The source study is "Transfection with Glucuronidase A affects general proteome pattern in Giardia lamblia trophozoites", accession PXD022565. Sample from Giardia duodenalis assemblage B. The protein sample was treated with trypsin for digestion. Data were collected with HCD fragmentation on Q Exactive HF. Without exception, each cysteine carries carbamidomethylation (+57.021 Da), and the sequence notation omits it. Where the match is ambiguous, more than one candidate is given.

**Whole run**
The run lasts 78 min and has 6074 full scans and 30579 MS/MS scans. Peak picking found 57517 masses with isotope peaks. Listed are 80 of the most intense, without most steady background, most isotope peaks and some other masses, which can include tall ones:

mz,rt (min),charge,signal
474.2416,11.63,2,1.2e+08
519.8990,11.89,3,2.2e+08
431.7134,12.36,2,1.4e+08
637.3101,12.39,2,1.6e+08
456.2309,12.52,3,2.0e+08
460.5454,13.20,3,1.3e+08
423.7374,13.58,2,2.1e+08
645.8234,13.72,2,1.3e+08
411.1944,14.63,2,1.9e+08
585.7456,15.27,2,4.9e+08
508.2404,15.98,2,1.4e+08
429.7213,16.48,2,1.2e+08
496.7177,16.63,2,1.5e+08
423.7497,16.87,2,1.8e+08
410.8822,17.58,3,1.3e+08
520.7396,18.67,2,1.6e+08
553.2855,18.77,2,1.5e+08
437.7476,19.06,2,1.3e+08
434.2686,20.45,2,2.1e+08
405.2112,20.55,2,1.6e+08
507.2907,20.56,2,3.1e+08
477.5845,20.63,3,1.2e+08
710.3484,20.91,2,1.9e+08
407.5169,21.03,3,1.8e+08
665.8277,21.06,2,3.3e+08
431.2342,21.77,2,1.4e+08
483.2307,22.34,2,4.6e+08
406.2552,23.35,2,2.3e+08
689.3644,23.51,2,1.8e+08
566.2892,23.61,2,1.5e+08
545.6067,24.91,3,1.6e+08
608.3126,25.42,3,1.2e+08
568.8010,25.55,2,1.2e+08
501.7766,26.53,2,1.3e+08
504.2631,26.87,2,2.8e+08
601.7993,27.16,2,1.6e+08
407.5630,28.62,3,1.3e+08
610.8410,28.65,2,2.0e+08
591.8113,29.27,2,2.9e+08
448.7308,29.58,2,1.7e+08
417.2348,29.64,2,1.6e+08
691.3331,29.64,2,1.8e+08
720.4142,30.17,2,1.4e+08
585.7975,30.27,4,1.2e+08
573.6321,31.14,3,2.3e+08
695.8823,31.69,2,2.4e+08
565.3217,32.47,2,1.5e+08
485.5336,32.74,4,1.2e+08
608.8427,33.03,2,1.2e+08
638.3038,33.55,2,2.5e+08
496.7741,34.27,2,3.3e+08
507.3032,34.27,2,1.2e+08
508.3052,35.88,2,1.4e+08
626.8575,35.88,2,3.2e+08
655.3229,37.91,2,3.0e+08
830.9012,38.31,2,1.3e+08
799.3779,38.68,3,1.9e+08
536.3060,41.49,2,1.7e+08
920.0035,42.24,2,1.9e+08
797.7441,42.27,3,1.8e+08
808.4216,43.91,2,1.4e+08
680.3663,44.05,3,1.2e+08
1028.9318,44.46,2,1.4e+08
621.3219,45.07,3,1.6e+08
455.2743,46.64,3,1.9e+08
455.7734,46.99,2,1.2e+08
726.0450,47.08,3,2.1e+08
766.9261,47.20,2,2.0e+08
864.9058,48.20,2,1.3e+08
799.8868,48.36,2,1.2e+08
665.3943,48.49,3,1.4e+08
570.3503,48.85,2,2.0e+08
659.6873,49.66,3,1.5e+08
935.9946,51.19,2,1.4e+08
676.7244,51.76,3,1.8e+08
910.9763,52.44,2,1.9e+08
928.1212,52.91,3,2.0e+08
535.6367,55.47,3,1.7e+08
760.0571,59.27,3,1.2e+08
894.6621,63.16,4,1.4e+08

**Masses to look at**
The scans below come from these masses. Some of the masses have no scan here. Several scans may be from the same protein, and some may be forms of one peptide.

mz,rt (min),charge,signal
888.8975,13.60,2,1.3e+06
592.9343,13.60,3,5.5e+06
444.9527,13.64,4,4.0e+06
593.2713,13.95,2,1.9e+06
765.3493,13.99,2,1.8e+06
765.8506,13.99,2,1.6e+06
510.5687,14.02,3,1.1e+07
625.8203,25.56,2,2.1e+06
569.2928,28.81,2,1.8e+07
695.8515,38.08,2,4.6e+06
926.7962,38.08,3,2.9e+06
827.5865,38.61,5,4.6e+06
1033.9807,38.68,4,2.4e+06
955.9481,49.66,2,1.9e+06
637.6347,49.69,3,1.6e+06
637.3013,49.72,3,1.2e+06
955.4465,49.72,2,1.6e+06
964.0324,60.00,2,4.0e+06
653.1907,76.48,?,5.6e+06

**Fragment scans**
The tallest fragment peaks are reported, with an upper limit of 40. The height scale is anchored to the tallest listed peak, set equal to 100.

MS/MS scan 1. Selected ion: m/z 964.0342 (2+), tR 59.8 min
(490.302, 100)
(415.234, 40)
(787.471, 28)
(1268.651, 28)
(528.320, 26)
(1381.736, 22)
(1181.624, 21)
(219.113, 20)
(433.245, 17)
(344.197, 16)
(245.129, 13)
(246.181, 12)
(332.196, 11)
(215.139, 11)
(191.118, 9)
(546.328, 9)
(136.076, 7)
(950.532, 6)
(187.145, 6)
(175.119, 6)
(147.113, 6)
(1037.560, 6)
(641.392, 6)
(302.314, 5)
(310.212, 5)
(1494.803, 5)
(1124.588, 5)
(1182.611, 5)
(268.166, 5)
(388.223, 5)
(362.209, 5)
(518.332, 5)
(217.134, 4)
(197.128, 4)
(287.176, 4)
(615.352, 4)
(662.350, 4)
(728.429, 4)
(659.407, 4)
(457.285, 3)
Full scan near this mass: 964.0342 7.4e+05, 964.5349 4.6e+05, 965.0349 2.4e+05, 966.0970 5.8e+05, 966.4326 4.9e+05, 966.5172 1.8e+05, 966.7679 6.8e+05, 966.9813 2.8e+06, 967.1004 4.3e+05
Candidate peptides: {"AFLTILSGSSYPSIPFVK": "very strong, 99%"}
Assigned peaks: immonium Y at 136.08, y1 at 147.11, int(LT-CO) at 187.15, a2 at 191.12, int(LT-H2O) at 197.13, int(LT) at 215.14, int(PF-CO) at 217.13, b2 at 219.11, int(PF) at 245.13, y2 at 246.18, b3 at 332.20, int(PFV) at 344.20, int(FLT) at 362.21, b4-H2O at 415.23, b4 at 433.25, y4 at 490.30, a5 at 518.33, b5-H2O at 528.32, b5 at 546.33, b6 at 659.41, b7-H2O at 728.43, y7 at 787.47, y8 at 950.53, y9 at 1037.56, y10 at 1124.59, y11 at 1181.62, y12 at 1268.65, y13 at 1381.74

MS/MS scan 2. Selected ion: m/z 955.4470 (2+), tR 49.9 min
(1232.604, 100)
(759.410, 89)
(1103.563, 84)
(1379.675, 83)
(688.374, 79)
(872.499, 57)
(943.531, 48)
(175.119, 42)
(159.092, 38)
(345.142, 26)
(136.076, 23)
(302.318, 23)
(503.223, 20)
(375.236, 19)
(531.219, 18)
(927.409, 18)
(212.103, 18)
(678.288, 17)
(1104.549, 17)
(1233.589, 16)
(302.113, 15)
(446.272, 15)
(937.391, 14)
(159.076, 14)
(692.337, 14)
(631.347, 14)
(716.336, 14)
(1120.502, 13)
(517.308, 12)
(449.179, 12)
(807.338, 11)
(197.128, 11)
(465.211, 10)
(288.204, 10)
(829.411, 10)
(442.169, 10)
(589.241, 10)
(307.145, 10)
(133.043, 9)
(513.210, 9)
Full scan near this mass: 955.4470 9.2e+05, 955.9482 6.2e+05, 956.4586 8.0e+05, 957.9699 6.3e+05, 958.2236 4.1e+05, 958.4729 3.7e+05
Candidate peptides: {"ASADWFECALAGNAASIR": "very strong, 99%"}
Assigned peaks: immonium C(cam) at 133.04, b2 at 159.08, immonium W at 159.09, y1 at 175.12, b3-H2O at 212.10, y2 at 288.20, int(DW) at 302.11, b4 at 345.14, y3 at 375.24, y4 at 446.27, int(DWF) at 449.18, a5 at 503.22, b5-H2O at 513.21, y5 at 517.31, b5 at 531.22, y6 at 631.35, b6 at 678.29, y7 at 688.37, y8 at 759.41, b7 at 807.34, y9 at 872.50, y10 at 943.53, y11 at 1103.56, y12 at 1232.60, y13 at 1379.68

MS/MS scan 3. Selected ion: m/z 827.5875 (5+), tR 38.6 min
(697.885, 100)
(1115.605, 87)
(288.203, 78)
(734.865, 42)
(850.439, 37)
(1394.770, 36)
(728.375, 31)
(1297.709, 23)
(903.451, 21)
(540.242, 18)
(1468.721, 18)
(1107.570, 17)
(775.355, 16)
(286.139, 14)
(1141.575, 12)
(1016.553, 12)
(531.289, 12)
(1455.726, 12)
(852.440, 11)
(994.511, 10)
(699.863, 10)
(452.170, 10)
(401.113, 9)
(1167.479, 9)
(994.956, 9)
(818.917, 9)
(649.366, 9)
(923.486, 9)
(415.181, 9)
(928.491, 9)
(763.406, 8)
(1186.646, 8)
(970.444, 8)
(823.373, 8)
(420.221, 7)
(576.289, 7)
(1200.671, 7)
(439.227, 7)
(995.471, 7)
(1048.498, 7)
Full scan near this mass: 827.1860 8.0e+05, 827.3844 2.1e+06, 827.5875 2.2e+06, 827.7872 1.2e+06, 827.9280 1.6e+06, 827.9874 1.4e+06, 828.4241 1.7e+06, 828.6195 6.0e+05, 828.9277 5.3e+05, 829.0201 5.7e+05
Candidate peptides: {"GVEECPTCHTPVGCIHAENQGVSSMPPALLKEDQDLR via the M+2 peak": "strong, 85%", "another sequence or form": "very weak, 15%"}
Assigned peaks: b3 at 286.14, y2 at 288.20, b4 at 415.18, y4 at 531.29, y11++ at 649.37, y12++ at 697.89, y13++ at 763.41, y6 at 775.36, y15++ at 850.44, y7 at 903.45, y17++ at 928.49, y8 at 1016.55, b21++ at 1167.48, y10 at 1200.67, y11 at 1297.71, y12 at 1394.77

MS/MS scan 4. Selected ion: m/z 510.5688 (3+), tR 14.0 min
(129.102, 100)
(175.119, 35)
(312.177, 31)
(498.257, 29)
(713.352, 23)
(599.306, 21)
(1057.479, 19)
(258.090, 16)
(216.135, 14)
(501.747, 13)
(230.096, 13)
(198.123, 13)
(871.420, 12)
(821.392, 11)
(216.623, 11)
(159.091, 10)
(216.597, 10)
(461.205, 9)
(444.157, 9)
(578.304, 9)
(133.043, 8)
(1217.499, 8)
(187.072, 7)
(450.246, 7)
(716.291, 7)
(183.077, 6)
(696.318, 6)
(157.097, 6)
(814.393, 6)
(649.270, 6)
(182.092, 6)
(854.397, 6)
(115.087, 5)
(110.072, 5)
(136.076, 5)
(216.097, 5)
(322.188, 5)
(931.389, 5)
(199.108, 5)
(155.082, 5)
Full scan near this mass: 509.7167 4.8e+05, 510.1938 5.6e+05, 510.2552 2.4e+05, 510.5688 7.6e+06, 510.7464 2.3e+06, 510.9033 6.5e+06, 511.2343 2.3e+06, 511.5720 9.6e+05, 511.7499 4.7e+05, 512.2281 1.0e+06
Candidate peptides: {"KSPCGEGTNTWHR": "very strong, 99%"}
Assigned peaks: immonium H at 110.07, immonium C(cam) at 133.04, b3++ at 157.10, immonium W at 159.09, y1 at 175.12, int(GE) at 187.07, b2-H2O at 198.12, b2-NH3 at 199.11, int(TN) at 216.10, b2 at 216.14, int(PC-CO) at 230.10, int(PC) at 258.09, y2 at 312.18, int(PCGE) at 444.16, y3 at 498.26, y4 at 599.31, y11-NH3++ at 649.27, y5-NH3 at 696.32, y5 at 713.35, b7 at 716.29, y6 at 814.39, y7-NH3 at 854.40, y7 at 871.42, b9 at 931.39, y9 at 1057.48, y10 at 1217.50

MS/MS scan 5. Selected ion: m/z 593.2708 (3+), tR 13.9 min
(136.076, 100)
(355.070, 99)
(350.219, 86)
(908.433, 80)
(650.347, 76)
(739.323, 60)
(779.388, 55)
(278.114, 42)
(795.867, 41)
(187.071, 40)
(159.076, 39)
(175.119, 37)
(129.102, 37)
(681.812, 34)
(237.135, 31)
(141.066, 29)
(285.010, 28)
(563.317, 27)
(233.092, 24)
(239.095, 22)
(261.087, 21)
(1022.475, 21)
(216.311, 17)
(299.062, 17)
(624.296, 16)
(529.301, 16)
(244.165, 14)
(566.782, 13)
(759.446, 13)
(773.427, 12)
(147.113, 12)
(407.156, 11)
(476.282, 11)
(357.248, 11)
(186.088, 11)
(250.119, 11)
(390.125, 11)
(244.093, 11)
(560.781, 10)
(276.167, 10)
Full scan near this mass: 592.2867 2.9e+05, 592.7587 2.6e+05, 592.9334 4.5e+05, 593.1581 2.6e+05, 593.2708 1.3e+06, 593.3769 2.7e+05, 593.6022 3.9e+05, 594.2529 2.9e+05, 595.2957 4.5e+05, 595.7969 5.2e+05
Candidate peptides: {"GELDDDDEEAKEQKR via the M+1 peak": "very strong, 99%"}
Assigned peaks: a2 at 159.08, y1 at 175.12, b2 at 187.07, y9++ at 566.78, y10++ at 624.30, y11++ at 681.81, y12++ at 739.32, y6 at 759.45, y13++ at 795.87

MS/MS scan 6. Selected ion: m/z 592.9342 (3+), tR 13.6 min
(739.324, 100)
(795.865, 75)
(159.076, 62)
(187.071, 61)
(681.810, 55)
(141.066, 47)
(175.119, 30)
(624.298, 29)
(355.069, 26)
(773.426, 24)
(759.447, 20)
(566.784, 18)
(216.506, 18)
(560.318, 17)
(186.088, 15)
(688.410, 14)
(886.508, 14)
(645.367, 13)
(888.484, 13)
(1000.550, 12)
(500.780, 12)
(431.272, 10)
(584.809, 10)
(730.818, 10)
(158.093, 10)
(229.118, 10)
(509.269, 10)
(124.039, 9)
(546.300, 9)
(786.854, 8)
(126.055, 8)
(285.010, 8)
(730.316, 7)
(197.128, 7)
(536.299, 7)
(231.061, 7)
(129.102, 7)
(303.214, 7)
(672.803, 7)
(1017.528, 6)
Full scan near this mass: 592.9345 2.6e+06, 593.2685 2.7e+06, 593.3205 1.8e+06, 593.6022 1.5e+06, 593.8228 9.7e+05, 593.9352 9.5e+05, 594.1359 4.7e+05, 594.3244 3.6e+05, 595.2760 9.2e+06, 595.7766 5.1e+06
Candidate peptides: {"GELDDDDEEAKEQKR": "very strong, 99%"}
Assigned peaks: y1-NH3 at 158.09, a2 at 159.08, y1 at 175.12, b2 at 187.07, int(LD) at 229.12, int(DD) at 231.06, y2 at 303.21, y3 at 431.27, y8++ at 509.27, y4 at 560.32, y9++ at 566.78, y10++ at 624.30, y11-H2O++ at 672.80, y11++ at 681.81, y5 at 688.41, y12-H2O++ at 730.32, y12-H2O++ iso1 at 730.82, y12++ at 739.32, y6 at 759.45, y13-H2O++ at 786.85, y13++ at 795.87, y7 at 888.48, y8 at 1017.53

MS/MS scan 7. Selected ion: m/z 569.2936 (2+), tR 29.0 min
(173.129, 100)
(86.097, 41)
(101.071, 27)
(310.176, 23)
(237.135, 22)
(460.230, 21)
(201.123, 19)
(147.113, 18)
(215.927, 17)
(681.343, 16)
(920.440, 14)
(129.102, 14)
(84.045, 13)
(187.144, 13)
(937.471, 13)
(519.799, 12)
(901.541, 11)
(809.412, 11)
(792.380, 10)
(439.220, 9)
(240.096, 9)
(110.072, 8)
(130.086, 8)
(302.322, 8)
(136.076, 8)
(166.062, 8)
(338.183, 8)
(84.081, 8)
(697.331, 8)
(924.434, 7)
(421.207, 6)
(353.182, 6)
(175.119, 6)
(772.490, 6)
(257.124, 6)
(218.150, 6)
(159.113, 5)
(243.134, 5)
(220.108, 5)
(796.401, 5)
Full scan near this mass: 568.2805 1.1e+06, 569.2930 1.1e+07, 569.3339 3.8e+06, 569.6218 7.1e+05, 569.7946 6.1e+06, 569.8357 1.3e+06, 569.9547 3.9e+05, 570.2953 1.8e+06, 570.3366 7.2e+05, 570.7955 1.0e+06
Candidate peptides: {"SLQQLEEYK": "very strong, 99%"}
Assigned peaks: immonium E-H2O at 84.05, immonium K-NH3 at 84.08, immonium L/I at 86.10, immonium Q at 101.07, y1-H2O at 129.10, y1-NH3 at 130.09, immonium Y at 136.08, y1 at 147.11, a2 at 173.13, b2 at 201.12, int(LE) at 243.13, int(QQ) at 257.12, y2 at 310.18, y3-H2O at 421.21, y3 at 439.22, y7-H2O++ at 460.23, y5 at 681.34, y6-NH3 at 792.38, y6 at 809.41, y7-NH3 at 920.44, y7 at 937.47

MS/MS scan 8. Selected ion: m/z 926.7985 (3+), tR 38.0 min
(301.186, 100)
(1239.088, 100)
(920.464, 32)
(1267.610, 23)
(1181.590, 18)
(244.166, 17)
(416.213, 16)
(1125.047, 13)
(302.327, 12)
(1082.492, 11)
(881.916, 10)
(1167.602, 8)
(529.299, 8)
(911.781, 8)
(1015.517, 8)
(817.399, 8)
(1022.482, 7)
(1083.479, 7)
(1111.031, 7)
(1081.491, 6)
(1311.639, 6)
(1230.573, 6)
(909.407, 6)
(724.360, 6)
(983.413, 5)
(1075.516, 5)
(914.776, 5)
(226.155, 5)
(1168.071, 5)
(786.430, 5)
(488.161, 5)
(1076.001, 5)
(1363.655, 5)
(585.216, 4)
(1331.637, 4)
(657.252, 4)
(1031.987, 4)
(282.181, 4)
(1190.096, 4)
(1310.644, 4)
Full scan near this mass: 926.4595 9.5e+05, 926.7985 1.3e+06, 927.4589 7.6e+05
Candidate peptides: {"RSIFMNCLPATRGEEQTASVIDGPK via the M+1 peak": "very strong, 99%"}
Assigned peaks: y2-H2O at 226.16, y2 at 244.17, int(LPA) at 282.18, y3 at 301.19, y4 at 416.21, y5 at 529.30, b12++ at 724.36, y8 at 786.43, b14++ at 817.40, b15++ at 881.92, b7 at 909.41, prec-H2O+++ at 920.46, b8 at 1022.48, b18++ at 1031.99, b19++ at 1075.52, b20++ at 1125.05, b21++ at 1181.59, b22-NH3++ at 1230.57, b22++ at 1239.09, b23++ at 1267.61

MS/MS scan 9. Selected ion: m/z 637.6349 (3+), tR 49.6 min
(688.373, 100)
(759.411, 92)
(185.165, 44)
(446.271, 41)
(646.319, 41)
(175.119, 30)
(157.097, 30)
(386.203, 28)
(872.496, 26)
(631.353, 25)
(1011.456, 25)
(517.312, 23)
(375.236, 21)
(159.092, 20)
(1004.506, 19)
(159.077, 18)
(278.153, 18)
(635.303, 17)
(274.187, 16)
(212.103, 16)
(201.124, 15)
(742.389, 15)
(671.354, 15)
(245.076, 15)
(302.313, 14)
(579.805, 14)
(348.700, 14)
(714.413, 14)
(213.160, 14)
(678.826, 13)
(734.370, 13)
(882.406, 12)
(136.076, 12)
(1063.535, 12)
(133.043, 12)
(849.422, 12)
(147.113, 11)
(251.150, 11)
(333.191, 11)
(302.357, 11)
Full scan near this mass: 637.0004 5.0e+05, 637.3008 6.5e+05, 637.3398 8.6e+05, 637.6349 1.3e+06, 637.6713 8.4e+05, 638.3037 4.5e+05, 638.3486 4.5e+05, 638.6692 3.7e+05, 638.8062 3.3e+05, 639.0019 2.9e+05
Candidate peptides: {"ASADWFECALAGNAASIR via the M+1 peak": "very strong, 99%"}
Assigned peaks: immonium C(cam) at 133.04, b2 at 159.08, immonium W at 159.09, y1 at 175.12, int(SI) at 201.12, b3-H2O at 212.10, y3 at 375.24, y4 at 446.27, y5 at 517.31, y6 at 631.35, y7-NH3 at 671.35, y7 at 688.37, y8-NH3 at 742.39, y8 at 759.41, y9 at 872.50

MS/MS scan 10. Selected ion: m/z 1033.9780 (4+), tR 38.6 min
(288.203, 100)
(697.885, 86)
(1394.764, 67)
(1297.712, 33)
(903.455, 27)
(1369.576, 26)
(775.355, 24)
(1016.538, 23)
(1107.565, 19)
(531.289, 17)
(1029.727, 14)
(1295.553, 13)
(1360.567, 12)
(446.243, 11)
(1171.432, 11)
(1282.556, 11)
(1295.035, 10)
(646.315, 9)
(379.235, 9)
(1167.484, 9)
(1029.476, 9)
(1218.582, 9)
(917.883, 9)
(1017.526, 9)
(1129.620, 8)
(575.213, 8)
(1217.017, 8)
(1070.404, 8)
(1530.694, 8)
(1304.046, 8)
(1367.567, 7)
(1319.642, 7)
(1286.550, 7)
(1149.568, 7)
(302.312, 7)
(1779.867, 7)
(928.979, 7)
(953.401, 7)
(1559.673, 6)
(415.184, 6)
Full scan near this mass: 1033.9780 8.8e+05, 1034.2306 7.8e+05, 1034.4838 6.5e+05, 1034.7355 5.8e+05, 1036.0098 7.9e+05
Candidate peptides: {"GVEECPTCHTPVGCIHAENQGVSSMPPALLKEDQDLR via the M+1 peak": "very strong, 99%"}
Assigned peaks: y2 at 288.20, int(PPAL) at 379.24, b4 at 415.18, y4 at 531.29, b5 at 575.21, y5 at 646.32, y12++ at 697.89, y6 at 775.36, y7 at 903.46, b16++ at 917.88, b17++ at 953.40, y8 at 1016.54, prec-NH3++++ at 1029.48, prec-NH3++++ iso1 at 1029.73, b9 at 1070.40, y9 at 1129.62, y21++ at 1149.57, b21++ at 1167.48, b22++ at 1217.02, b24-H2O++ at 1295.04, b24-NH3++ at 1295.55, y11 at 1297.71, b24++ at 1304.05, b25-H2O++ at 1360.57, b12 at 1367.57, b25++ at 1369.58, y12 at 1394.76

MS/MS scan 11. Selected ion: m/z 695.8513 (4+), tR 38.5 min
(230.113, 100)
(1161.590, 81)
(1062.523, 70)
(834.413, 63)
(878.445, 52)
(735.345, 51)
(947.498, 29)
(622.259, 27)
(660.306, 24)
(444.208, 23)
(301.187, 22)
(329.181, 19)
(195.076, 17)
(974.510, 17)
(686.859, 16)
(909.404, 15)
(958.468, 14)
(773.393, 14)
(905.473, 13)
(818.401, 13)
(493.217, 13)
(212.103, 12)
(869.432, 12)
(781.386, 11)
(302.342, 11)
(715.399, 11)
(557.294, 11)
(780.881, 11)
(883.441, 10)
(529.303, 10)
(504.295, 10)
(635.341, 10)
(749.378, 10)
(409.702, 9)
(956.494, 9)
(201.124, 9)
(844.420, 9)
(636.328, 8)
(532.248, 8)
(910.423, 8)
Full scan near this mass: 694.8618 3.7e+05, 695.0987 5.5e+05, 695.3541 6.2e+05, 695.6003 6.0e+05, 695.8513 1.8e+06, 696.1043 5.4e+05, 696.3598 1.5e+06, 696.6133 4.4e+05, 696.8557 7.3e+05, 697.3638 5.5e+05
Candidate peptides: {"RSIFMNCLPATRGEEQTASVIDGPK via the M+3 peak": "strong, 90%"}
Assigned peaks: y3 at 301.19, b4 at 504.30, y5 at 529.30, b5 at 635.34, y7 at 715.40, b6 at 749.38, y17-H2O++ at 869.43, y17++ at 878.45, b7 at 909.40

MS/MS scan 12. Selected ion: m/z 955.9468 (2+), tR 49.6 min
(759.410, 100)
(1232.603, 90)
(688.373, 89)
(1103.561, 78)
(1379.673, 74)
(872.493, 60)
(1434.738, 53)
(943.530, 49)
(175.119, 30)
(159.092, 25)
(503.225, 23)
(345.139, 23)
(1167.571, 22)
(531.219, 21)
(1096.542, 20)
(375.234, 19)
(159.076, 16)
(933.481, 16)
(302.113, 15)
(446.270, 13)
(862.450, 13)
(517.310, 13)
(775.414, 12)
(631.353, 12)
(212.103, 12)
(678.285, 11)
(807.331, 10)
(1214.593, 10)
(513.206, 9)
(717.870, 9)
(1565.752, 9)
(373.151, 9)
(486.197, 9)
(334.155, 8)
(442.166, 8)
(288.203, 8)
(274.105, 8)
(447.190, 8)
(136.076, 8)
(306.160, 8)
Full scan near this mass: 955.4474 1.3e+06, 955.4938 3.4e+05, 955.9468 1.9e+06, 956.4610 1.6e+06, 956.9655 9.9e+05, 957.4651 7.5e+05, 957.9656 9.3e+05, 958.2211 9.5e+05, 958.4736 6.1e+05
Candidate peptides: {"ASADWFECALAGNAASIR via the M+1 peak": "very strong, 99%"}
Assigned peaks: b2 at 159.08, immonium W at 159.09, y1 at 175.12, b3-H2O at 212.10, int(SAD) at 274.11, y2 at 288.20, int(DW) at 302.11, int(WF-CO) at 306.16, int(WF) at 334.16, b4 at 345.14, int(ADW) at 373.15, y3 at 375.23, y4 at 446.27, a5 at 503.23, b5-H2O at 513.21, y5 at 517.31, b5 at 531.22, y6 at 631.35, b6 at 678.29, y7 at 688.37, y8 at 759.41, b7 at 807.33, y9 at 872.49, y10 at 943.53, y11 at 1103.56, y12-H2O at 1214.59, y12 at 1232.60, y13 at 1379.67, y14 at 1565.75

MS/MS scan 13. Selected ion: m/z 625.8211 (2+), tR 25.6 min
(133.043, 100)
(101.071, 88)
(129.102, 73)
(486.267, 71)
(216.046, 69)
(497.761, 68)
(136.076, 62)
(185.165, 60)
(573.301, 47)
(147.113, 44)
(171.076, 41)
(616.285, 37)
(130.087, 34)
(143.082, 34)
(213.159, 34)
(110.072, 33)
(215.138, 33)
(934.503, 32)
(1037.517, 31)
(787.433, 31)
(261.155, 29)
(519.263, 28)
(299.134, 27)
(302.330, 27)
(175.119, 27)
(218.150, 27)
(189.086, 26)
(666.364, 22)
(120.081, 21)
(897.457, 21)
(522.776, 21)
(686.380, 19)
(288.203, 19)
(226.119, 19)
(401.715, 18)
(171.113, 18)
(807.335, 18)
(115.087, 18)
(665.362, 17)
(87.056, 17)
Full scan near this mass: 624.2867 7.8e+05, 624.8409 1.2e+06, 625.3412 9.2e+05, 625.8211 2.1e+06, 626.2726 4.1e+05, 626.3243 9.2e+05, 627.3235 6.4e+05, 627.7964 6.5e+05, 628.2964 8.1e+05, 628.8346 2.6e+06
Candidate peptides: {"STQFTLSPQNK": "very strong, 99%"}
Assigned peaks: immonium N at 87.06, immonium Q at 101.07, immonium F at 120.08, y1-H2O at 129.10, y1-NH3 at 130.09, y1 at 147.11, b2-H2O at 171.08, b2 at 189.09, y2 at 261.16, b3-H2O at 299.13, y4 at 486.27, y9-H2O++ at 522.78, y5 at 573.30, y6 at 686.38, y7 at 787.43, y8 at 934.50

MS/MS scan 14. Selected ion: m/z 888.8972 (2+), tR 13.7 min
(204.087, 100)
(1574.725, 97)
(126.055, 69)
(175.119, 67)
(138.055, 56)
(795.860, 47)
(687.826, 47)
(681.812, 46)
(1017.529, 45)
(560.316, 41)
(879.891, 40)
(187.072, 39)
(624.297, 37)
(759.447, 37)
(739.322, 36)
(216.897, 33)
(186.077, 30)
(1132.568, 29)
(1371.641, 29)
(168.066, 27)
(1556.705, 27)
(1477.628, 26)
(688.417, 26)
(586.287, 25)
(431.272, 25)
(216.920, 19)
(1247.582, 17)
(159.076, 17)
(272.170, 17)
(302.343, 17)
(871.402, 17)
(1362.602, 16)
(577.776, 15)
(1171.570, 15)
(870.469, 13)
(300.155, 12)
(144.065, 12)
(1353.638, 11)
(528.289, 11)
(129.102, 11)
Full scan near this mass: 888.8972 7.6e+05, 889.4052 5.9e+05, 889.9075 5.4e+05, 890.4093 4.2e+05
The same neutral mass as scan 6, at another charge and at about the same time. Shared peaks include that scan's y4, y5, y6, y8, y10++, y11++, y12++ and y13++.
Candidate peptides: {"GELDDDDEEAKEQKR": "very strong, 99%"}
Assigned peaks: a2 at 159.08, y1 at 175.12, b2 at 187.07, b3 at 300.16, y3 at 431.27, y4 at 560.32, y10++ at 624.30, y11++ at 681.81, y5 at 688.42, y12++ at 739.32, y6 at 759.45, y13++ at 795.86, y7-H2O at 870.47, prec-H2O++ at 879.89, y8 at 1017.53, y9 at 1132.57, y10 at 1247.58, y11 at 1362.60, y12 at 1477.63

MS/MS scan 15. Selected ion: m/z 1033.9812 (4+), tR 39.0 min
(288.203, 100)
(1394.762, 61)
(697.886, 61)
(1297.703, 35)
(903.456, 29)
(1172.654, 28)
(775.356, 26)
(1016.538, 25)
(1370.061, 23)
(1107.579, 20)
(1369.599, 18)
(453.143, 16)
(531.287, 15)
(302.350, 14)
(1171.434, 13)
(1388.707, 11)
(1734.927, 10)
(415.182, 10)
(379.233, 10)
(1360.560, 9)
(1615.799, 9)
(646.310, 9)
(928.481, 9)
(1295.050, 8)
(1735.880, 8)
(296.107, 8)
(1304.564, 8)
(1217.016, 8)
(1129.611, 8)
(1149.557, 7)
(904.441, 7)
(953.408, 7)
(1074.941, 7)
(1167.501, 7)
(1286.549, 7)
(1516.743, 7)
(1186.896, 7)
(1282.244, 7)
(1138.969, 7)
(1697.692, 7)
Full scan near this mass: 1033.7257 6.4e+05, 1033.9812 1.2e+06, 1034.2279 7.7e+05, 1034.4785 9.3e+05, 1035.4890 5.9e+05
Candidate peptides: {"GVEECPTCHTPVGCIHAENQGVSSMPPALLKEDQDLR via the M+1 peak": "very strong, 98%"}
Assigned peaks: y2 at 288.20, int(PPAL) at 379.23, b4 at 415.18, y4 at 531.29, y5 at 646.31, y12++ at 697.89, y6 at 775.36, y7 at 903.46, y17++ at 928.48, b17++ at 953.41, y8 at 1016.54, b19++ at 1074.94, y9 at 1129.61, b20++ at 1138.97, y21++ at 1149.56, b21++ at 1167.50, b10 at 1171.43, b22++ at 1217.02, b35+++ at 1282.24, b24-H2O++ at 1295.05, y11 at 1297.70, b25-H2O++ at 1360.56, b25++ at 1369.60, y12 at 1394.76, b15 at 1697.69

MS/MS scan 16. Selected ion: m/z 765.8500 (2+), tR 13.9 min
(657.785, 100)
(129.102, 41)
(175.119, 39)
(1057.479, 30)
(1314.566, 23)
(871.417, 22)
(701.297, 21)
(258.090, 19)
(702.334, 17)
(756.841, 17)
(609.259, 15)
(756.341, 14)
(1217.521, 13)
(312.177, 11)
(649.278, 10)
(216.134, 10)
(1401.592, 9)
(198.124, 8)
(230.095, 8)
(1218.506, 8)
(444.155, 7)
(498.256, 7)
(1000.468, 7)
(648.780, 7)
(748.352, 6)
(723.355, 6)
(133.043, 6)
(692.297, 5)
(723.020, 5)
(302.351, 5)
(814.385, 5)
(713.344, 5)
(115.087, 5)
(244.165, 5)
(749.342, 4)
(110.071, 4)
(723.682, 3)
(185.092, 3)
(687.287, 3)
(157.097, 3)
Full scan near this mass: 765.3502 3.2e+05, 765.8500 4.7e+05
Candidate peptides: {"KSPCGEGTNTWHR via the M+1 peak": "very strong, 99%"}
Assigned peaks: immonium H at 110.07, immonium C(cam) at 133.04, int(SP-CO) at 157.10, y1 at 175.12, int(SP) at 185.09, b2-H2O at 198.12, b2 at 216.13, int(PC-CO) at 230.10, int(PC) at 258.09, y2 at 312.18, int(PCGE) at 444.16, y3 at 498.26, y10++ at 609.26, y11-H2O++ at 648.78, y11-NH3++ at 649.28, y11++ at 657.79, y12-H2O++ at 692.30, y12++ at 701.30, y5 at 713.34, prec-H2O++ at 756.34, prec-NH3++ at 756.84, y6 at 814.39, y7 at 871.42, y8 at 1000.47, y9 at 1057.48, y10 at 1217.52, b11 at 1218.51, y11 at 1314.57, y12 at 1401.59

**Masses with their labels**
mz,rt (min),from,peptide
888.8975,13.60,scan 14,GELDDDDEEAKEQKR
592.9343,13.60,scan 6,GELDDDDEEAKEQKR
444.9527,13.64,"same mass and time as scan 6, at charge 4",GELDDDDEEAKEQKR
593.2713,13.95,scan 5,GELDDDDEEAKEQKR via the M+1 peak
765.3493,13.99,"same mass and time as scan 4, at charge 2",KSPCGEGTNTWHR
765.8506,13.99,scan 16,KSPCGEGTNTWHR via the M+1 peak
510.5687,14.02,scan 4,KSPCGEGTNTWHR
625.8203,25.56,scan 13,STQFTLSPQNK
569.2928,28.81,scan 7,SLQQLEEYK
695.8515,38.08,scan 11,RSIFMNCLPATRGEEQTASVIDGPK via the M+3 peak
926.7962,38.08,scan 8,RSIFMNCLPATRGEEQTASVIDGPK via the M+1 peak
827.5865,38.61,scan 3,GVEECPTCHTPVGCIHAENQGVSSMPPALLKEDQDLR via the M+2 peak
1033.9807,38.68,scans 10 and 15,GVEECPTCHTPVGCIHAENQGVSSMPPALLKEDQDLR via the M+1 peak
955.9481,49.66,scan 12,ASADWFECALAGNAASIR via the M+1 peak
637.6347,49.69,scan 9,ASADWFECALAGNAASIR via the M+1 peak
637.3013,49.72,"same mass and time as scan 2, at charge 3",ASADWFECALAGNAASIR
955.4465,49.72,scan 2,ASADWFECALAGNAASIR
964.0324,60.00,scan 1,AFLTILSGSSYPSIPFVK
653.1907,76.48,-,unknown